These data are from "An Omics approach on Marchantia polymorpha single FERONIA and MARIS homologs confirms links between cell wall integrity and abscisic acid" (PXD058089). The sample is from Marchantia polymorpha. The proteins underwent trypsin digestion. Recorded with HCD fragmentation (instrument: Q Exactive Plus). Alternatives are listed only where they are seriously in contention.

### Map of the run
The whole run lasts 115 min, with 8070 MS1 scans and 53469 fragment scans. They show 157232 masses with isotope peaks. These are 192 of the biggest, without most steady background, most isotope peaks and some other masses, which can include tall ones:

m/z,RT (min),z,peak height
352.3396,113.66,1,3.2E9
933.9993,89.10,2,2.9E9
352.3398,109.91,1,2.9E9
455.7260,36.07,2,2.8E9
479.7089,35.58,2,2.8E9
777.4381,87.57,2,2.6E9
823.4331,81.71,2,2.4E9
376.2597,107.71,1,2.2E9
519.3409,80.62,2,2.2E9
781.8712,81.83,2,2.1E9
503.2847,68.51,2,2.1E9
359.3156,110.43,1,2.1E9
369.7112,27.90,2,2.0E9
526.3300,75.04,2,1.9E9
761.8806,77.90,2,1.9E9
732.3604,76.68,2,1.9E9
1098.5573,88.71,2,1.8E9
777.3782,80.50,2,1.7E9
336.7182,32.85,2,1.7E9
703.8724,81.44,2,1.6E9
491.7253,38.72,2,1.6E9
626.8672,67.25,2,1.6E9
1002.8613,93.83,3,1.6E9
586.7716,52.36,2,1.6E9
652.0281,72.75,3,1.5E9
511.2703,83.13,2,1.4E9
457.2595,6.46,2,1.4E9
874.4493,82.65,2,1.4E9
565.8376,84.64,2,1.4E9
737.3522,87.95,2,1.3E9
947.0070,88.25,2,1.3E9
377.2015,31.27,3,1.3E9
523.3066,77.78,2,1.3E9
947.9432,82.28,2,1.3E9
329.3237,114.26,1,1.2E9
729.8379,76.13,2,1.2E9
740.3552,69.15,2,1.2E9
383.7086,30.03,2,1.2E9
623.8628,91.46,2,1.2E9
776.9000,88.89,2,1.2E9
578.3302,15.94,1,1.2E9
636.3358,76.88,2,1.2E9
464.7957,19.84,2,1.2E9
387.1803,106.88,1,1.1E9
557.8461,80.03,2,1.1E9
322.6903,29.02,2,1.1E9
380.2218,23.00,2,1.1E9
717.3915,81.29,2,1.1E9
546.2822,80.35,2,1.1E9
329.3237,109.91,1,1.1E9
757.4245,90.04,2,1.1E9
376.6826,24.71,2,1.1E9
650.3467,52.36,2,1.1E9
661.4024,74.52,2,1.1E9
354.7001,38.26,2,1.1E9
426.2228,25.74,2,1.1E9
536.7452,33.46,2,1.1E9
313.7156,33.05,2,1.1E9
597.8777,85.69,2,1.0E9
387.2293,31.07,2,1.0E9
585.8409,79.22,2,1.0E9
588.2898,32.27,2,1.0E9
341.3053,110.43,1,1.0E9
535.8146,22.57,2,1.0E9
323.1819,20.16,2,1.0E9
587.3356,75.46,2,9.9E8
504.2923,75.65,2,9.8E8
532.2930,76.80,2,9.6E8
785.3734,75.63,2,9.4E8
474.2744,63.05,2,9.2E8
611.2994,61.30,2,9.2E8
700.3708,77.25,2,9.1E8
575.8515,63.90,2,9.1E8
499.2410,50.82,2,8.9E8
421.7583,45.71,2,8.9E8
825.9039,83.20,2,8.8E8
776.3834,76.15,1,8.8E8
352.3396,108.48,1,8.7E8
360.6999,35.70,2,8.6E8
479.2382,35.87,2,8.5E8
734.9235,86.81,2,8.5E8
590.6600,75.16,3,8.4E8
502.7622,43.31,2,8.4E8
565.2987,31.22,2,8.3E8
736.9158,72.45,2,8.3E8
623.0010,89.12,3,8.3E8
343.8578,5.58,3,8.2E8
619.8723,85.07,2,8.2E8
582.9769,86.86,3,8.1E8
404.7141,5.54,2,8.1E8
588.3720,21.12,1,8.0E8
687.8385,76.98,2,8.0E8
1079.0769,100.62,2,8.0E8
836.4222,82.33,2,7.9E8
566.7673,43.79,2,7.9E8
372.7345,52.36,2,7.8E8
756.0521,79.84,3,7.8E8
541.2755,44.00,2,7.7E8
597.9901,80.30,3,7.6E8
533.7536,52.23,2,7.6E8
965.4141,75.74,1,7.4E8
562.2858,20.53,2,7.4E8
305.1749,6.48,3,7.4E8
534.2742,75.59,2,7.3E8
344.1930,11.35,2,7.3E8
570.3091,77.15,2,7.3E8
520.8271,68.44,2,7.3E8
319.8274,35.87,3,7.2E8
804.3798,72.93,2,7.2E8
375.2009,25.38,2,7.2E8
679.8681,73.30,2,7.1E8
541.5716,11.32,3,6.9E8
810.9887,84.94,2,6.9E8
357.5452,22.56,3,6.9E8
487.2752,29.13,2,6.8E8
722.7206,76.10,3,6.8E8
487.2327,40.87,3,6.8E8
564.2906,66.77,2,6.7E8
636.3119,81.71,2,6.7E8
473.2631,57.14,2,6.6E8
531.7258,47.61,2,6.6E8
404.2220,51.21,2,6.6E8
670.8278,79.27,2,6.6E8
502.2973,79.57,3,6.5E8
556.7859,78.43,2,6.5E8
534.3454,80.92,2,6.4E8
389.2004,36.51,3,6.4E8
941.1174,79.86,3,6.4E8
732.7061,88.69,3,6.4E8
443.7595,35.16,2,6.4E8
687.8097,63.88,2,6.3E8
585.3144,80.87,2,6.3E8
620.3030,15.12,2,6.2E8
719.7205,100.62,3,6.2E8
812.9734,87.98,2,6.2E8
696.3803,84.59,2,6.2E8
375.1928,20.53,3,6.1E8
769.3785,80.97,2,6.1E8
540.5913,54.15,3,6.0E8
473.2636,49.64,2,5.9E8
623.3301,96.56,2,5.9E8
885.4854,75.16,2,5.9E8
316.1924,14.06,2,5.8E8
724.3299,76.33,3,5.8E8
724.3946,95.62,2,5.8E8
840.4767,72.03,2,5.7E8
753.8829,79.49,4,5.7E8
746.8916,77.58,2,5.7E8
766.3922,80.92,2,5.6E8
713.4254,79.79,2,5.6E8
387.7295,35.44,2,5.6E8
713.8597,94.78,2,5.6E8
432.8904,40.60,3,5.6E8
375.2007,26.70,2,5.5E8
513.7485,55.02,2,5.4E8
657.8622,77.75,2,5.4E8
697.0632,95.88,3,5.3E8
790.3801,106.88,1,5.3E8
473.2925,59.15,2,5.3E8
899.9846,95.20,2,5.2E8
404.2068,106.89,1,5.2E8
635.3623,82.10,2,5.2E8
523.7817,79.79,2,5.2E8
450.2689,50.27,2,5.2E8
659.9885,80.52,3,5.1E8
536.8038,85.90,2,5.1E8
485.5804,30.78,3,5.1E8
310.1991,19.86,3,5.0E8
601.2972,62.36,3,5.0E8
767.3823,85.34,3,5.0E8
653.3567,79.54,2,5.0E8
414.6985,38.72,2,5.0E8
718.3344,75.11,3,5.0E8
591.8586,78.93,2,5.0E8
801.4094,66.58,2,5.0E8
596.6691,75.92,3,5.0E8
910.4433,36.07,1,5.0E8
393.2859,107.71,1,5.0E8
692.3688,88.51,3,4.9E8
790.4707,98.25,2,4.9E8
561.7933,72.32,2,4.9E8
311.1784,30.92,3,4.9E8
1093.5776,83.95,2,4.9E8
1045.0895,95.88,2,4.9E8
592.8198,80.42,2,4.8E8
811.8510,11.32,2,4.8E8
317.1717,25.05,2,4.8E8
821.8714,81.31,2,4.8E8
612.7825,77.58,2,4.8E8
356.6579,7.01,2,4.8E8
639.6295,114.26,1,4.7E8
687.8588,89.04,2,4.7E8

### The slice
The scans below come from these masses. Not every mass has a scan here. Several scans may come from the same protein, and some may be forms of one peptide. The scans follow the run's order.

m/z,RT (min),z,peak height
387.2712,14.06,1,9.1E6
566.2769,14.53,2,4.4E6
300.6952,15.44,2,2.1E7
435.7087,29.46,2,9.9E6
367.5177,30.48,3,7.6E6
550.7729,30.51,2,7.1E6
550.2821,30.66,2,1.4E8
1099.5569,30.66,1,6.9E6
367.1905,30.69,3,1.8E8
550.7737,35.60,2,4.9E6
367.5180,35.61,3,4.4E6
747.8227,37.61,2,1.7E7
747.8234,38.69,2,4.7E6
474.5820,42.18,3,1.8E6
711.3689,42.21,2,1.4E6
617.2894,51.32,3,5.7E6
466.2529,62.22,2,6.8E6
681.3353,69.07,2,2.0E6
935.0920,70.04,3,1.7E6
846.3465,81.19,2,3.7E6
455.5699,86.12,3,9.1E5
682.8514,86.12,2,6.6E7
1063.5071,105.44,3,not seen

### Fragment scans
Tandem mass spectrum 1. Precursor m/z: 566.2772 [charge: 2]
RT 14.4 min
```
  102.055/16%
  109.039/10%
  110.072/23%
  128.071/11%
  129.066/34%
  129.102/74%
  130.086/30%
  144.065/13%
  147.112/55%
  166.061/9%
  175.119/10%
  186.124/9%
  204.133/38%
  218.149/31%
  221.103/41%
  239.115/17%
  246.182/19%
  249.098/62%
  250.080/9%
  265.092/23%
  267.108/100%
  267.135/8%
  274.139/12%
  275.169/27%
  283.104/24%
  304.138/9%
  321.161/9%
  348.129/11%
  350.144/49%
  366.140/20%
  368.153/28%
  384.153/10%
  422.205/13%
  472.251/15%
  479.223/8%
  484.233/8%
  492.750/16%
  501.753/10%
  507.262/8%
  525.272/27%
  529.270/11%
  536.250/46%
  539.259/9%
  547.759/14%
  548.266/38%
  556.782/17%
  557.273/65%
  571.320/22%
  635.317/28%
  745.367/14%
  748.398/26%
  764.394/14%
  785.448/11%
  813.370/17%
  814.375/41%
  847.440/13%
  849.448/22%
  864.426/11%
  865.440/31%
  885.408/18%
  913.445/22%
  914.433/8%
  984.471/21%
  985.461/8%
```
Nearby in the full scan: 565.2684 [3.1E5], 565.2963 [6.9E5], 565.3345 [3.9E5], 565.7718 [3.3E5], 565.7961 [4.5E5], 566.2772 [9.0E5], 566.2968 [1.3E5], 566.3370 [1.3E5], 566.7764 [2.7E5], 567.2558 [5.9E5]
Annotated peaks: 147.112 (y1 +K), 204.133 (y2 +G), 275.169 (y3 +A), 422.205 (y4 +M[+15.9949]), 536.250 (y5 +N), 635.317 (y6 +V), 748.398 (y7 +L), 849.448 (y8 +T), 501.753 (y9(2+) +H[+15.9949]), 283.104 (b2 +EH[+15.9949]), 384.153 (b3 +T), 129.102 (y1-18), 130.086 (y1-17), 186.124 (y2-18), 472.251 (y5-64), 571.320 (y6-64), 785.448 (y8-64), 492.750 (y9-18(2+)), 265.092 (b2-18), 366.140 (b3-18), 479.223 (b4-18), 102.055 (a1), 557.273 (prec-18(2+)), 110.072 (immonium H)
Best hit: EH[+15.9949]TLVNM[+15.9949]AGK
Confidence: speculative, 35%
Protein: carbonic anhydrase (AXG93_1865s1160, A0A176WG83), if the peptide is right

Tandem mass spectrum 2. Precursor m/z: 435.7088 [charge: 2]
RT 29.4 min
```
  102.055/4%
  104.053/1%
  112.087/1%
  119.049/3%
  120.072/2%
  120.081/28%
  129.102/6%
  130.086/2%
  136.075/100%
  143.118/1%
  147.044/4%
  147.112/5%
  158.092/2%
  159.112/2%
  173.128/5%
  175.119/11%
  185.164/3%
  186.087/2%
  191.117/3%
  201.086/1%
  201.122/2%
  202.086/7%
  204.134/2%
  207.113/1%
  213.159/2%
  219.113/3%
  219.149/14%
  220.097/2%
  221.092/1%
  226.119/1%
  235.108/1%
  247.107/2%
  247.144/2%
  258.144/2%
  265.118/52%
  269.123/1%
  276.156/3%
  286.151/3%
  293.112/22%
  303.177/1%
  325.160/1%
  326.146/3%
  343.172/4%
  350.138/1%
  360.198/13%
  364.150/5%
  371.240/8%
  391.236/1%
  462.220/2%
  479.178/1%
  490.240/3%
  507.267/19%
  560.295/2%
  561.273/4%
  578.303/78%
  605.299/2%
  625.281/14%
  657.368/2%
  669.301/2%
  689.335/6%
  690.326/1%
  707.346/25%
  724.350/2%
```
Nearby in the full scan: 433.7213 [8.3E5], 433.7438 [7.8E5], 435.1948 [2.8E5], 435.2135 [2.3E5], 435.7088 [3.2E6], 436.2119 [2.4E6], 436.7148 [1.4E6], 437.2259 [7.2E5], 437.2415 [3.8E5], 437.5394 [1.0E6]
Annotated peaks: 175.119 (y1 +R), 303.177 (y2 +Q), 360.198 (y3 +G), 507.267 (y4 +F), 578.303 (y5 +A), 707.346 (y6 +E), 293.112 (b2 +YE), 364.150 (b3 +A), 158.092 (y1-17), 286.151 (y2-17), 343.172 (y3-17), 490.240 (y4-17), 561.273 (y5-17), 689.335 (y6-18), 690.326 (y6-17), 265.118 (a2), 186.087 (int. GQ), 191.117 (int. AF-28), 201.086 (int. EA), 219.113 (int. AF), 102.055 (immonium E), 112.087 (immonium R-17), 120.081 (immonium F), 136.075 (immonium Y)
Best hit: YEAFGQR
Confidence: firm, 99%
Protein: Coenzyme Q-binding protein COQ10 START domain-containing protein (Mp_4g01280, A0AAF6B547)

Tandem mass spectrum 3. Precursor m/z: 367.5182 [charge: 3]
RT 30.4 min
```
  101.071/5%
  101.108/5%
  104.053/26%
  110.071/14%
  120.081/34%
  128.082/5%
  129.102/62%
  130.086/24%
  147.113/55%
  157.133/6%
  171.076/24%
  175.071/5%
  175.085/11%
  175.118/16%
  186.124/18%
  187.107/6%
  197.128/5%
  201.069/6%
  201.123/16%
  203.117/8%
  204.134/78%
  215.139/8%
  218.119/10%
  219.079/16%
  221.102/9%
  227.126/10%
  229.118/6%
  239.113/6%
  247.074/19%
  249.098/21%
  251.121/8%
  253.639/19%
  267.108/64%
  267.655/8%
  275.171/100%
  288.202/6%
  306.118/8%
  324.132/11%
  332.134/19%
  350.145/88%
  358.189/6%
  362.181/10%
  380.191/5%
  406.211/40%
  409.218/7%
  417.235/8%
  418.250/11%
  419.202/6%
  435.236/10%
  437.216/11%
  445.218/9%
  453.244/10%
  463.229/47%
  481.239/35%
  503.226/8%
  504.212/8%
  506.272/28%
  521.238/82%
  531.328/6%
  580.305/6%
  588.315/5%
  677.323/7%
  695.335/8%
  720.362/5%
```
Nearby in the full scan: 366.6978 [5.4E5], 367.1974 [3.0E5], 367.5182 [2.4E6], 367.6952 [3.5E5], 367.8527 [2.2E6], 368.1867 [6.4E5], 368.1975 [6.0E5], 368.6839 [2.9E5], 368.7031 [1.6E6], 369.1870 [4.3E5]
Annotated peaks: 147.113 (y1 +K), 204.134 (y2 +G), 275.171 (y3 +A), 406.211 (y4 +M), 521.238 (y5 +N[+0.9840]), 267.108 (b2 +EH), 481.239 (b4 +TL), 580.305 (b5 +V), 695.335 (b6 +N[+0.9840]), 129.102 (y1-18), 130.086 (y1-17), 186.124 (y2-18), 187.107 (y2-17), 504.212 (y5-17), 249.098 (b2-18), 350.145 (b3-18), 463.229 (b4-18), 677.323 (b6-18), 239.113 (a2), 453.244 (a4), 197.128 (int. TL-18), 215.139 (int. TL), 219.079 (int. N[+0.9840]M-28), 247.074 (int. N[+0.9840]M), 101.108 (immonium K), 104.053 (immonium M), 110.071 (immonium H)
Best hit: EHTLVN[+0.9840]MAGK
Confidence: firm, 99%
Protein: carbonic anhydrase (AXG93_1865s1160, A0A176WG83)

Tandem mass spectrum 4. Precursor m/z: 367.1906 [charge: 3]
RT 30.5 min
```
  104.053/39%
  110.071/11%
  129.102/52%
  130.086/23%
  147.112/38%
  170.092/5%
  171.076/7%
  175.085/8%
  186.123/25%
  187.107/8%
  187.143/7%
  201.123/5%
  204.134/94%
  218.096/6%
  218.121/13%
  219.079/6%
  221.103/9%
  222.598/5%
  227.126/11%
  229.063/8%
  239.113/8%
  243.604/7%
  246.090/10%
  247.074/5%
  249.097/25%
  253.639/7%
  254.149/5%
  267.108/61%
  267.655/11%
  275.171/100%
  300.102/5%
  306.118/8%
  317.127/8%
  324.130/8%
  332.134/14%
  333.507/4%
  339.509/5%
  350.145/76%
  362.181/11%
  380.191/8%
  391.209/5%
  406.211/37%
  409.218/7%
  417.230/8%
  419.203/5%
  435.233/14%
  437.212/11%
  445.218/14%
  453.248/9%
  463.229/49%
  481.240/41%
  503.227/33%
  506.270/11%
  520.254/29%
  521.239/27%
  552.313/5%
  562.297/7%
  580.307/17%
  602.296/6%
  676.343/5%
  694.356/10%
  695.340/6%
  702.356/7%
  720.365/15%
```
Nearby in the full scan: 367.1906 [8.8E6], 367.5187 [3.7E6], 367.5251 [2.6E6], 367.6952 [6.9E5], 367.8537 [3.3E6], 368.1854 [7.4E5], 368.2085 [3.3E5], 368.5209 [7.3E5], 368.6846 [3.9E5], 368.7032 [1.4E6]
Against scan 3, the neutral mass is about 0.98 Da lighter. Shared peaks include that scan's b2, b4, b5, y1, y2, y3 and y4. Moved by the same mass: that scan's b6 to 694.356, y5 to 520.254.
Annotated peaks: 147.112 (y1 +K), 204.134 (y2 +G), 275.171 (y3 +A), 406.211 (y4 +M), 520.254 (y5 +N), 417.230 (y8(2+) +TLV), 267.108 (b2 +EH), 481.240 (b4 +TL), 580.307 (b5 +V), 694.356 (b6 +N), 129.102 (y1-18), 130.086 (y1-17), 186.123 (y2-18), 187.107 (y2-17), 503.227 (y5-17), 602.296 (y6-17), 249.097 (b2-18), 350.145 (b3-18), 463.229 (b4-18), 562.297 (b5-18), 676.343 (b6-18), 239.113 (a2), 453.248 (a4), 552.313 (a5), 218.096 (int. NM-28), 246.090 (int. NM), 317.127 (int. NMA), 104.053 (immonium M), 110.071 (immonium H)
Best hit: EHTLVNMAGK
Confidence: firm, 98%
Protein: carbonic anhydrase (AXG93_1865s1160, A0A176WG83)

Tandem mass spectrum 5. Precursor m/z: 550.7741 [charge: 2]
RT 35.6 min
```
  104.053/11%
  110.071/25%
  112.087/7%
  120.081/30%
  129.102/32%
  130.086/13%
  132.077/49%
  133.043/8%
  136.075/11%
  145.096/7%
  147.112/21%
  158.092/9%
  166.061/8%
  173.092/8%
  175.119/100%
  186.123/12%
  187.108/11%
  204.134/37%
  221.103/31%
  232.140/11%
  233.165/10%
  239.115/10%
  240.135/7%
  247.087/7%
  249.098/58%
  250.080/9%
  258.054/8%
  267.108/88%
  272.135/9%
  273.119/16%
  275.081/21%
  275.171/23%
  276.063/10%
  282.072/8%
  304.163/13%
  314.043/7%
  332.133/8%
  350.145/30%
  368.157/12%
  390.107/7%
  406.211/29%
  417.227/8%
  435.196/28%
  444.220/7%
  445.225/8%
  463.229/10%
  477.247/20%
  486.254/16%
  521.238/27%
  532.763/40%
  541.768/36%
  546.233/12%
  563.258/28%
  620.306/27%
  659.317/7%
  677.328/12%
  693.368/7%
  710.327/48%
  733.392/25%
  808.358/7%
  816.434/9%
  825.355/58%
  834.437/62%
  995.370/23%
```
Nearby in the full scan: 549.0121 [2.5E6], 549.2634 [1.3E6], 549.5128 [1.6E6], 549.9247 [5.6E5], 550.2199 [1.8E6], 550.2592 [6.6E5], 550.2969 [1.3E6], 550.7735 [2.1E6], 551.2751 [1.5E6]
Same neutral mass as scan 3, at another charge, but 5 min later. The peaks in common include that scan's b2, y1, y2, y3, y4 and y5.
Annotated peaks: 147.112 (y1 +K), 204.134 (y2 +G), 275.171 (y3 +A), 406.211 (y4 +M), 521.238 (y5 +N[+0.9840]), 620.306 (y6 +V), 733.392 (y7 +L), 834.437 (y8 +T), 486.254 (y9(2+) +H), 267.108 (b2 +EH), 368.157 (b3 +T), 129.102 (y1-18), 130.086 (y1-17), 186.123 (y2-18), 187.108 (y2-17), 816.434 (y8-18), 477.247 (y9-18(2+)), 249.098 (b2-18), 350.145 (b3-18), 463.229 (b4-18), 677.328 (b6-18), 808.358 (b7-18), 239.115 (a2), 541.768 (prec-18(2+)), 104.053 (immonium M), 110.071 (immonium H)
Best hit: EHTLVN[+0.9840]MAGK
Confidence: firm, 99%
Protein: carbonic anhydrase (AXG93_1865s1160, A0A176WG83)

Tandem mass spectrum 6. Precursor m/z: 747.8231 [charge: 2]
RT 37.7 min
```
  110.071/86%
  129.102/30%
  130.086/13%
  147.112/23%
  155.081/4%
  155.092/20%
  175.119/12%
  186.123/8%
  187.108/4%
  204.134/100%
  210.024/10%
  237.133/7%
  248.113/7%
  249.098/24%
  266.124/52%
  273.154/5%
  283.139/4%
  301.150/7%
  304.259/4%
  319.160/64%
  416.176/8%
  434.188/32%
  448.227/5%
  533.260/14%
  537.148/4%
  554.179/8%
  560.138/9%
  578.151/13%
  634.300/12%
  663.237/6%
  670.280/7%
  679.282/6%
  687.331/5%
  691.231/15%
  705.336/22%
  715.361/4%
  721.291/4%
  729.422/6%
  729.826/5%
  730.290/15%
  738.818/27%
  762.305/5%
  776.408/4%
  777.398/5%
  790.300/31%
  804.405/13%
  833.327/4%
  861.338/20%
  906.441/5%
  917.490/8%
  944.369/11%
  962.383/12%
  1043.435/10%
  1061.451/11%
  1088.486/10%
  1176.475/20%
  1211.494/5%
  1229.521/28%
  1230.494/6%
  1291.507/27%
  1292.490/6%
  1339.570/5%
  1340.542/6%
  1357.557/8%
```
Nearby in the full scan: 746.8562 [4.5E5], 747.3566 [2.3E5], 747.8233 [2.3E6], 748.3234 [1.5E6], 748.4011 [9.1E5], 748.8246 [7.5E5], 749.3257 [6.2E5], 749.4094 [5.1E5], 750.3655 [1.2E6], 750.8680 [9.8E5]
Annotated peaks: -
Best hit: unassigned

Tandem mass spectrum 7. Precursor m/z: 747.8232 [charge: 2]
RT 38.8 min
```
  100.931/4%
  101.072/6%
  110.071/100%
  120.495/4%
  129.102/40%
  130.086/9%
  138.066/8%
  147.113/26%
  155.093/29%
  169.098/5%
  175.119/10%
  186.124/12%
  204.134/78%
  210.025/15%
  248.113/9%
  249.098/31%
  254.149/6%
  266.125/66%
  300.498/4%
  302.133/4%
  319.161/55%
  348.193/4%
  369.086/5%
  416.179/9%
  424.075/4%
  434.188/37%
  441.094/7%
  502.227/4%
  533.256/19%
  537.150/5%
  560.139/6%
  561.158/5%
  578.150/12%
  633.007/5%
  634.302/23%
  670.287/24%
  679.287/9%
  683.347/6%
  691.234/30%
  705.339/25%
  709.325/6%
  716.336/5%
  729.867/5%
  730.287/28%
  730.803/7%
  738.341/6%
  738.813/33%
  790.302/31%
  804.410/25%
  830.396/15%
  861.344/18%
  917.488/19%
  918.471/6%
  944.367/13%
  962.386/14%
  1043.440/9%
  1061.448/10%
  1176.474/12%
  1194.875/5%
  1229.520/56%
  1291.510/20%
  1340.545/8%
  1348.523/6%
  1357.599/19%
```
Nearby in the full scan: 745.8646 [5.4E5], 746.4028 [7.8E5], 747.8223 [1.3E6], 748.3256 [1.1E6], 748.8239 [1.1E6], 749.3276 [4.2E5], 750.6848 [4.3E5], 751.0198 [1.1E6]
Annotated peaks: -
Best hit: unidentified

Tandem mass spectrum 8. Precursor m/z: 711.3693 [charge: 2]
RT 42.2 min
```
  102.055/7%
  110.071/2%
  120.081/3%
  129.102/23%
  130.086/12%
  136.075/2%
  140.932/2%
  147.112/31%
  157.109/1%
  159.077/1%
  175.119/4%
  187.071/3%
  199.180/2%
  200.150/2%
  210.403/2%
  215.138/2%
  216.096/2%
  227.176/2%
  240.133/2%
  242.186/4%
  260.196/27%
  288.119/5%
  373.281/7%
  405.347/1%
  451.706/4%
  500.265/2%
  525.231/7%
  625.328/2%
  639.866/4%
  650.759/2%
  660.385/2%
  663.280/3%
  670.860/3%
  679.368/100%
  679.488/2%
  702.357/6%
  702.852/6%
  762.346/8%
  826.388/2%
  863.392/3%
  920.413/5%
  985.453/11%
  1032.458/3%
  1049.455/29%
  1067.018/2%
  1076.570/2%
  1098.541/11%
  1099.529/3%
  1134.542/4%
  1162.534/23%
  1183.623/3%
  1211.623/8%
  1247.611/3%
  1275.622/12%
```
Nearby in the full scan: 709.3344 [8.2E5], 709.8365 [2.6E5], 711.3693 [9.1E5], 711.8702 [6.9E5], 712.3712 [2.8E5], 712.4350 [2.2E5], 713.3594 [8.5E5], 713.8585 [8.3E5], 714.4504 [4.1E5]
Annotated peaks: 147.112 (y1 +K), 260.196 (y2 +L), 373.281 (y3 +I), 660.385 (y6 +TGE), 663.280 (b5), 762.346 (b6 +V), 863.392 (b7 +T), 920.413 (b8 +G), 1049.455 (b9 +E), 525.231 (b9(2+)), 1162.534 (b10 +I), 1275.622 (b11 +L), 129.102 (y1-18), 130.086 (y1-17), 242.186 (y2-18), 1247.611 (y11-18), 451.706 (b8-18(2+)), 985.453 (b9-64), 1098.541 (b10-64), 1211.623 (b11-64), 1134.542 (a10), 679.368 (prec-64(2+)), 702.357 (prec-18(2+)), 702.852 (prec-17(2+)), 159.077 (int. TG), 187.071 (int. GE), 199.180 (int. IL-28), 227.176 (int. IL), 288.119 (int. TGE), 102.055 (immonium E)
Best hit: RETM[+15.9949]EVTGEILK
Confidence: firm, 99%
Protein: Uncharacterized protein (AXG93_3472s1210, A0A176WQB0)

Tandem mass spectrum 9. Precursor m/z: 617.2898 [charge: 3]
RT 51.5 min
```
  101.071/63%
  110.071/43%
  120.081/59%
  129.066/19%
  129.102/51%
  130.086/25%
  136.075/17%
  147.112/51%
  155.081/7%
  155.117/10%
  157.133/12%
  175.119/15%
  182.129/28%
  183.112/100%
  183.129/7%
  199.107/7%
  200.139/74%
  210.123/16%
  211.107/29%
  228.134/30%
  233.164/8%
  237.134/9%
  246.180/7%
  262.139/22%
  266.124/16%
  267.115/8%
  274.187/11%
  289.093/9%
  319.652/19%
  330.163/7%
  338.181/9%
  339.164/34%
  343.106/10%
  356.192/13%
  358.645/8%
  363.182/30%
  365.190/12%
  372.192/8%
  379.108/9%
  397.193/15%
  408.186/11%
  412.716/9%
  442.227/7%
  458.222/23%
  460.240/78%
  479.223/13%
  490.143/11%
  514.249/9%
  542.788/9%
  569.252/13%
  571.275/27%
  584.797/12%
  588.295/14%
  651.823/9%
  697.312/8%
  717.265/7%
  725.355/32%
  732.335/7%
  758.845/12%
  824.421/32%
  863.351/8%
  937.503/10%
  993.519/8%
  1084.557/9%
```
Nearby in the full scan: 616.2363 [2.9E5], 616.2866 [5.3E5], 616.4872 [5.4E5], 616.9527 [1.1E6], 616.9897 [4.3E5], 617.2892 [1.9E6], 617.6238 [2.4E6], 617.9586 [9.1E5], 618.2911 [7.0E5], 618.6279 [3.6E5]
Annotated peaks: -
Best hit: none found

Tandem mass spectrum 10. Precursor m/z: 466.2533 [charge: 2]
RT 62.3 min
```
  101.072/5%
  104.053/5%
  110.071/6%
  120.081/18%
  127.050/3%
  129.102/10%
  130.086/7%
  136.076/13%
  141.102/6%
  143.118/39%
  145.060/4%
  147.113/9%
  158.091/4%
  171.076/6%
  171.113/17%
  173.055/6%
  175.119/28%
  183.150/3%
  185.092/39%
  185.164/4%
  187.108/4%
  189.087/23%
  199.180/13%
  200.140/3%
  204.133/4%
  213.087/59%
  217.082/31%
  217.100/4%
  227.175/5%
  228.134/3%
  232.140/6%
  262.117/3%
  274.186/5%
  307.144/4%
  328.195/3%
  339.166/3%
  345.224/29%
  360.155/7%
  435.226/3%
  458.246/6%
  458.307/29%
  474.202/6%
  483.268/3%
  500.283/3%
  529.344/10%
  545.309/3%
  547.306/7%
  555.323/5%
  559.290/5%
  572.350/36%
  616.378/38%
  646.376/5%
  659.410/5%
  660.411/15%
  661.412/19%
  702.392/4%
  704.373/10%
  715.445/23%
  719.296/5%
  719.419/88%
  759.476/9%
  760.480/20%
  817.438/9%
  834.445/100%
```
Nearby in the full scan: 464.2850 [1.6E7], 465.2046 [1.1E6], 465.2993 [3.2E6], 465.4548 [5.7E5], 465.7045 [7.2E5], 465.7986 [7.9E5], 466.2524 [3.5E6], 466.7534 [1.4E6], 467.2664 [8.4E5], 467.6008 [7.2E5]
Annotated peaks: 175.119 (y1 +R), 274.186 (y2 +V), 345.224 (y3 +A), 458.307 (y4 +L), 572.350 (y5 +N), 719.419 (y6 +F), 834.445 (y7 +D), 213.087 (b2 +PD), 360.155 (b3 +F), 474.202 (b4 +N), 158.091 (y1-17), 328.195 (y3-17), 555.323 (y5-17), 702.392 (y6-17), 185.092 (a2), 143.118 (int. AV-28), 171.113 (int. AV), 200.140 (int. NL-28), 228.134 (int. NL), 262.117 (int. FN), 120.081 (immonium F)
Best hit: PDFNLAVR
Confidence: firm, 99%
Protein: Uncharacterized protein (AXG93_3472s1210, A0A176WQB0)

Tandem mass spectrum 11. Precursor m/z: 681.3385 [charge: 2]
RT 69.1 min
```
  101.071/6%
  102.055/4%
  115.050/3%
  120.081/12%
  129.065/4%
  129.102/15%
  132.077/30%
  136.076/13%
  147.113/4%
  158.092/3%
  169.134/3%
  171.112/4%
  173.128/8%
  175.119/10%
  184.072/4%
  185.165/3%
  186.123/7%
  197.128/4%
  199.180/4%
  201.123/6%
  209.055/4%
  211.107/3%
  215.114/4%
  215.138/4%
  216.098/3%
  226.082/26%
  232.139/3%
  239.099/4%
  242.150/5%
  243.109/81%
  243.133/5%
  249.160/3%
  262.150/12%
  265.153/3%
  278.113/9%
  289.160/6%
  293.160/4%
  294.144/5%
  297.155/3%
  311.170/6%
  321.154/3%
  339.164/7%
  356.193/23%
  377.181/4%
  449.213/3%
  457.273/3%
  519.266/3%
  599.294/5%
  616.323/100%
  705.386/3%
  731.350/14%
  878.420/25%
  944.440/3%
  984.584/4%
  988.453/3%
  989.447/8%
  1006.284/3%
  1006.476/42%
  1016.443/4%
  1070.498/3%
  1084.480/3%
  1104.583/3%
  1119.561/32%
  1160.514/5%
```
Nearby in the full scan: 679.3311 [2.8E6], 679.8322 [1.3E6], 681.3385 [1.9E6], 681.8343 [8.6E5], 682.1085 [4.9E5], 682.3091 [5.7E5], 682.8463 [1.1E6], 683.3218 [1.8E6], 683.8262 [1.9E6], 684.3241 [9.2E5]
Annotated peaks: 175.119 (y1 +R), 289.160 (y2 +N), 519.266 (y4 +MV), 616.323 (y5 +P), 731.350 (y6 +D), 878.420 (y7 +F), 1006.476 (y8 +Q), 1119.561 (y9 +I), 243.109 (b2 +NQ), 356.193 (b3 +I), 158.092 (y1-17), 599.294 (y5-17), 989.447 (y8-17), 226.082 (b2-17), 339.164 (b3-17), 215.114 (a2), 242.150 (int. QI), 101.071 (immonium Q), 120.081 (immonium F)
Best hit: NQIQFDPMVNR
Confidence: firm, 99%
Protein: Small ribosomal subunit protein uS3m (RPS3, P26865)

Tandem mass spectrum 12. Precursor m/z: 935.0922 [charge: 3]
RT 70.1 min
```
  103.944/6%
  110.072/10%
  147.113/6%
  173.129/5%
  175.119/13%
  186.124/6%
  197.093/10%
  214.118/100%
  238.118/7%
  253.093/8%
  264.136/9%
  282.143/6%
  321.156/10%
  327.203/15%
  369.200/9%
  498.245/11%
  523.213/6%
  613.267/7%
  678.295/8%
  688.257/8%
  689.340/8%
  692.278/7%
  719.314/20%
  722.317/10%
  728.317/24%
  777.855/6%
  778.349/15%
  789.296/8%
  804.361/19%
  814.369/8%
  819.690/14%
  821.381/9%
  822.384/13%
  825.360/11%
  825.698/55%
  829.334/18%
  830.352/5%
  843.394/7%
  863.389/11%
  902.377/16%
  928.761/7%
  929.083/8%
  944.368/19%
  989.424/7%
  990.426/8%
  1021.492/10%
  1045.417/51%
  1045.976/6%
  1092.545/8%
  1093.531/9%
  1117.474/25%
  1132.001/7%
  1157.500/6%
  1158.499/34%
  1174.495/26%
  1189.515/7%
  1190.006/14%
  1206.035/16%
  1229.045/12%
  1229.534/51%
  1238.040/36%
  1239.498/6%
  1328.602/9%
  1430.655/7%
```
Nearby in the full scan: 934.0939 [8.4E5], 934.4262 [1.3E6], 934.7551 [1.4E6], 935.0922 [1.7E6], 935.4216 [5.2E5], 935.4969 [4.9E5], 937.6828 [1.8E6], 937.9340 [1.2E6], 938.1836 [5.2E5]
Annotated peaks: 175.119 (y1 +R), 369.200 (y3 +GH), 498.245 (y4 +E), 613.267 (y5 +D), 829.334 (y7 +SE), 944.368 (y8 +D), 1045.417 (y9 +T), 523.213 (y9(2+)), 1158.499 (y10 +I), 1229.534 (y11 +A), 1328.602 (y12 +V), 814.369 (y15(2+) +PTT), 253.093 (b2 +HD), 688.257 (b6), 789.296 (b7 +T), 902.377 (b8 +I), 989.424 (b9 +S), 1117.474 (b11 +GA), 1174.495 (b12 +G), 822.384 (b17(2+)), 1157.500 (y23-17(2+)), 728.317 (b15-18(2+)), 777.855 (b16-18(2+)), 928.761 (prec-17(3+)), 110.072 (immonium H), 990.426 (b9+i)
Best hit: HDAFGC[+57.0215]TISGAGPTTVAITDSEDEGHR at M+2
Confidence: firm, 99%
Protein: Homoserine kinase (Mp_6g06640, A0AAF6BP83)

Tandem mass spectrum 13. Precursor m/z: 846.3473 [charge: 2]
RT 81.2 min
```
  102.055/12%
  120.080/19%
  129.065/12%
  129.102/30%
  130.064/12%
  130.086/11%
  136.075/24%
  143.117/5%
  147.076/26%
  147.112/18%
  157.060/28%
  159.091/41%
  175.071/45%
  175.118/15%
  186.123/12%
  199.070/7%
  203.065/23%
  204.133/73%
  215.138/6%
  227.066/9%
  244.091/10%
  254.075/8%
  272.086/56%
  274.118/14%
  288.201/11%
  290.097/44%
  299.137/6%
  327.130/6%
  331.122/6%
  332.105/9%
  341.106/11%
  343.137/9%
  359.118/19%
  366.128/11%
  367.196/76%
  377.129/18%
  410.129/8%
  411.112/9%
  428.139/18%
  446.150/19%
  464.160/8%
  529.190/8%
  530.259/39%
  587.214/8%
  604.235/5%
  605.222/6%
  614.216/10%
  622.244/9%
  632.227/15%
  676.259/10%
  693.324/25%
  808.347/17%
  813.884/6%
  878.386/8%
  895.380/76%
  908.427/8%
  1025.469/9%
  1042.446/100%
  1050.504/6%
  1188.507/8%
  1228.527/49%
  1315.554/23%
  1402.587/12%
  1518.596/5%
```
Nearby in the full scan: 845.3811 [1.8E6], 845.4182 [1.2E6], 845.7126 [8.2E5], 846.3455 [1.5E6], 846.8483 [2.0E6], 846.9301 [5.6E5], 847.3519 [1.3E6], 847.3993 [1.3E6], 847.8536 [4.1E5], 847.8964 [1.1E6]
Annotated peaks: 147.112 (y1 +K), 204.133 (y2 +G), 367.196 (y3 +Y), 530.259 (y4 +Y), 693.324 (y5 +Y), 808.347 (y6 +D), 895.380 (y7 +S), 1042.446 (y8 +F), 1228.527 (y9 +W), 1315.554 (y10 +S), 1402.587 (y11 +S), 175.071 (b2 +SS), 290.097 (b3 +D), 377.129 (b4 +S), 464.160 (b5 +S), 129.102 (y1-18), 130.086 (y1-17), 186.123 (y2-18), 157.060 (b2-18), 272.086 (b3-18), 359.118 (b4-18), 446.150 (b5-18), 632.227 (b6-18), 147.076 (a2), 203.065 (int. SD), 274.118 (int. SW), 299.137 (int. YY-28), 327.130 (int. YY), 366.128 (int. SDY), 529.190 (int. SDYY), 605.222 (int. DYYY), 120.080 (immonium F), 136.075 (immonium Y), 159.091 (immonium W)
Best hit: SSDSSWFSDYYYGK
Confidence: firm, 99%
Protein: Small ribosomal subunit protein uS3m (RPS3, P26865)

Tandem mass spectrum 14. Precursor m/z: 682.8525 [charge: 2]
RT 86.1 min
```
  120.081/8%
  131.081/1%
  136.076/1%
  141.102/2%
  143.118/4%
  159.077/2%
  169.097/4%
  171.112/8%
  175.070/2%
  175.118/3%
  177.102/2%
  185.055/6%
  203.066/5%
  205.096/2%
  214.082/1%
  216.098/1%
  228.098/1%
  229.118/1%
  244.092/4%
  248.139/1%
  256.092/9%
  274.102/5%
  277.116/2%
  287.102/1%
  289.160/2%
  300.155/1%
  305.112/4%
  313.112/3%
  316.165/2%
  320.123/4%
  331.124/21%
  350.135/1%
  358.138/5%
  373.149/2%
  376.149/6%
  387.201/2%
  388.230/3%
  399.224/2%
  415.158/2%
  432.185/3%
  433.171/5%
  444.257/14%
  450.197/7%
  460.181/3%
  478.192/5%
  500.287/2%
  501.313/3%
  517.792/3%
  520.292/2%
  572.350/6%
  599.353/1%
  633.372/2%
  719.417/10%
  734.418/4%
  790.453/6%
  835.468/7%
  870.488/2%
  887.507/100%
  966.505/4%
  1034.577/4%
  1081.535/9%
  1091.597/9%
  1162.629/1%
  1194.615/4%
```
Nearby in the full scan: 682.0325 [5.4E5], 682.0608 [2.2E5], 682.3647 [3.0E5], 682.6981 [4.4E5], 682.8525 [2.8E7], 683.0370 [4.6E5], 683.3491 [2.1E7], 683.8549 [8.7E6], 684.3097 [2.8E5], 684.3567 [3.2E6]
Annotated peaks: 175.118 (y1 +R), 289.160 (y2 +N), 388.230 (y3 +V), 501.313 (y4 +L), 572.350 (y5 +A), 719.417 (y6 +F), 790.453 (y7 +A), 887.507 (y8 +P), 444.257 (y8(2+)), 1034.577 (y9 +F), 517.792 (y9(2+)), 1091.597 (y10 +G), 1162.629 (y11 +A), 203.066 (b2 +DS), 274.102 (b3 +A), 331.124 (b4 +G), 478.192 (b5 +F), 870.488 (y8-17), 185.055 (b2-18), 256.092 (b3-18), 313.112 (b4-18), 460.181 (b5-18), 175.070 (a2), 450.197 (a5), 131.081 (int. SA-28), 141.102 (int. PA-28), 159.077 (int. SA), 169.097 (int. PA), 177.102 (int. GF-28), 205.096 (int. GF), 216.098 (int. SAG), 316.165 (int. FPA), 387.201 (int. PAFA), 500.287 (int. PAFAL), 599.353 (int. PAFALV), 120.081 (immonium F)
Best hit: DSAGFPAFALVNR
Confidence: firm, 99%
Protein: Uncharacterized protein (AXG93_3472s1210, A0A176WQB0)
Probably mixed in: VALDMTTLTIMR, charge 2, m/z 682.87; its peaks: 171.112 (b2), 399.224 (b4), 520.292 (y4), 633.372 (y5), 734.418 (y6), 835.468 (y7), 966.505 (y8), 1081.535 (y9), 1194.615 (y10)

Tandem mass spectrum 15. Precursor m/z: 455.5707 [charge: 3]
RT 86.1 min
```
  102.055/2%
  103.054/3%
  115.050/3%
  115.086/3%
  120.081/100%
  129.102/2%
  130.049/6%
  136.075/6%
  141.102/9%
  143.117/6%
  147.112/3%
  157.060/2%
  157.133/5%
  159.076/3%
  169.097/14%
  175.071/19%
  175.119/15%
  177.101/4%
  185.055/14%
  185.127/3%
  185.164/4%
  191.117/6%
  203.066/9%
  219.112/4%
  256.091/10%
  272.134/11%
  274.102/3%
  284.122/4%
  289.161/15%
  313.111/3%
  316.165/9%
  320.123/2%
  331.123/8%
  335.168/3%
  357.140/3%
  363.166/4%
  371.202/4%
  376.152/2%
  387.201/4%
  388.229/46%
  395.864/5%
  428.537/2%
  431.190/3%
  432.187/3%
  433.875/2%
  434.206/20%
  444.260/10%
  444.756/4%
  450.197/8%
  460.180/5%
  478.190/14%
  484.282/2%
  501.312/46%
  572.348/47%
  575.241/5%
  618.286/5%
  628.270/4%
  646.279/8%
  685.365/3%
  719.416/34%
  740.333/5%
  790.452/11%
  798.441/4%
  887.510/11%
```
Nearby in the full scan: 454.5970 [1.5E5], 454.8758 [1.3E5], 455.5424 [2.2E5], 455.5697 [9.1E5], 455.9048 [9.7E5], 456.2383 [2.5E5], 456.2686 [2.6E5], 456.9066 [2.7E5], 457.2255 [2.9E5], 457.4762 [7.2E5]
The same neutral mass as scan 14, in a different charge state and at about the same time. Recurring here: that scan's y2, y3, y4, y5, y6, y7, y8 and y8(2+).
Annotated peaks: 175.119 (y1 +R), 289.161 (y2 +N), 388.229 (y3 +V), 501.312 (y4 +L), 572.348 (y5 +A), 719.416 (y6 +F), 790.452 (y7 +A), 887.510 (y8 +P), 444.260 (y8(2+)), 203.066 (b2 +DS), 274.102 (b3 +A), 331.123 (b4 +G), 478.190 (b5 +F), 575.241 (b6 +P), 646.279 (b7 +A), 272.134 (y2-17), 371.202 (y3-17), 484.282 (y4-17), 185.055 (b2-18), 256.091 (b3-18), 313.111 (b4-18), 460.180 (b5-18), 628.270 (b7-18), 175.071 (a2), 450.197 (a5), 618.286 (a7), 141.102 (int. PA-28), 157.133 (int. AL-28), 159.076 (int. SA), 169.097 (int. PA), 185.127 (int. AL), 191.117 (int. AF-28), 219.112 (int. AF), 316.165 (int. FPA), 363.166 (int. SAGF), 387.201 (int. PAFA), 120.081 (immonium F)
Best hit: DSAGFPAFALVNR
Confidence: firm, 99%
Protein: Uncharacterized protein (AXG93_3472s1210, A0A176WQB0)

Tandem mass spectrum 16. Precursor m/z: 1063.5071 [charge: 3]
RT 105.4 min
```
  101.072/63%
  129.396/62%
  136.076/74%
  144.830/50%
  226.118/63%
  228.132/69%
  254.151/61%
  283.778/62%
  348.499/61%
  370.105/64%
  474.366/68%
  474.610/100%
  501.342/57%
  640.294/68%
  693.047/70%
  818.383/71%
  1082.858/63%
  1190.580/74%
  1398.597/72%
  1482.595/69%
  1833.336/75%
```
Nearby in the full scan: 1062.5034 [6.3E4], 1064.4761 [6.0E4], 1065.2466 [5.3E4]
Annotated peaks: -
Best hit: none found

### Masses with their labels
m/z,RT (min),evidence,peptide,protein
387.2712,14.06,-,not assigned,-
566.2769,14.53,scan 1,EH[+15.9949]TLVNM[+15.9949]AGK (only a guess),"carbonic anhydrase (A0A176WG83), if the peptide is right"
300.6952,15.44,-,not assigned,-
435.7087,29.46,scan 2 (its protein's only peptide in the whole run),YEAFGQR,Coenzyme Q-binding protein COQ10 START domain-containing protein (A0AAF6B547) (rests on one peptide)
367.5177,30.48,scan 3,EHTLVN[+0.9840]MAGK,carbonic anhydrase (A0A176WG83)
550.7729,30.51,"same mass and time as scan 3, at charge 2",EHTLVN[+0.9840]MAGK,carbonic anhydrase (A0A176WG83)
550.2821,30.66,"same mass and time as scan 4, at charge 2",EHTLVNMAGK,carbonic anhydrase (A0A176WG83)
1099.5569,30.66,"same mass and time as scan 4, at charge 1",EHTLVNMAGK,carbonic anhydrase (A0A176WG83)
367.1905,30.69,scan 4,EHTLVNMAGK,carbonic anhydrase (A0A176WG83)
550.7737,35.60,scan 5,EHTLVN[+0.9840]MAGK,carbonic anhydrase (A0A176WG83)
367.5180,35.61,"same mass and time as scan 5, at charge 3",EHTLVN[+0.9840]MAGK,carbonic anhydrase (A0A176WG83)
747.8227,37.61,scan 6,not assigned,-
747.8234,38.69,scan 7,not assigned,-
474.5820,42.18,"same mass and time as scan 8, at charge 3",RETM[+15.9949]EVTGEILK,Uncharacterized protein (A0A176WQB0)
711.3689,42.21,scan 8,RETM[+15.9949]EVTGEILK,Uncharacterized protein (A0A176WQB0)
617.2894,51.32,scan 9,not assigned,-
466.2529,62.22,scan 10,PDFNLAVR,Uncharacterized protein (A0A176WQB0)
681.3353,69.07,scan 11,NQIQFDPMVNR,RPS3
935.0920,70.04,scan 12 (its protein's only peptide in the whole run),HDAFGC[+57.0215]TISGAGPTTVAITDSEDEGHR at M+2,Homoserine kinase (A0AAF6BP83) (rests on one peptide)
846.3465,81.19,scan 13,SSDSSWFSDYYYGK,RPS3
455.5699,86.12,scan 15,DSAGFPAFALVNR,Uncharacterized protein (A0A176WQB0)
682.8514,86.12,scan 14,DSAGFPAFALVNR,Uncharacterized protein (A0A176WQB0)
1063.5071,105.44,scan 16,not assigned,-

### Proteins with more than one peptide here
- Scans 8, 10, 14 and 15: 3 peptides of Uncharacterized protein (AXG93_3472s1210, A0A176WQB0). These scans cover residues 35-46, 53-60 and 90-102 of its 331 residues.
- Scans 11 and 13: 2 peptides of Small ribosomal subunit protein uS3m (RPS3, P26865). These scans cover residues 17-30 and 216-226 of its 430 residues.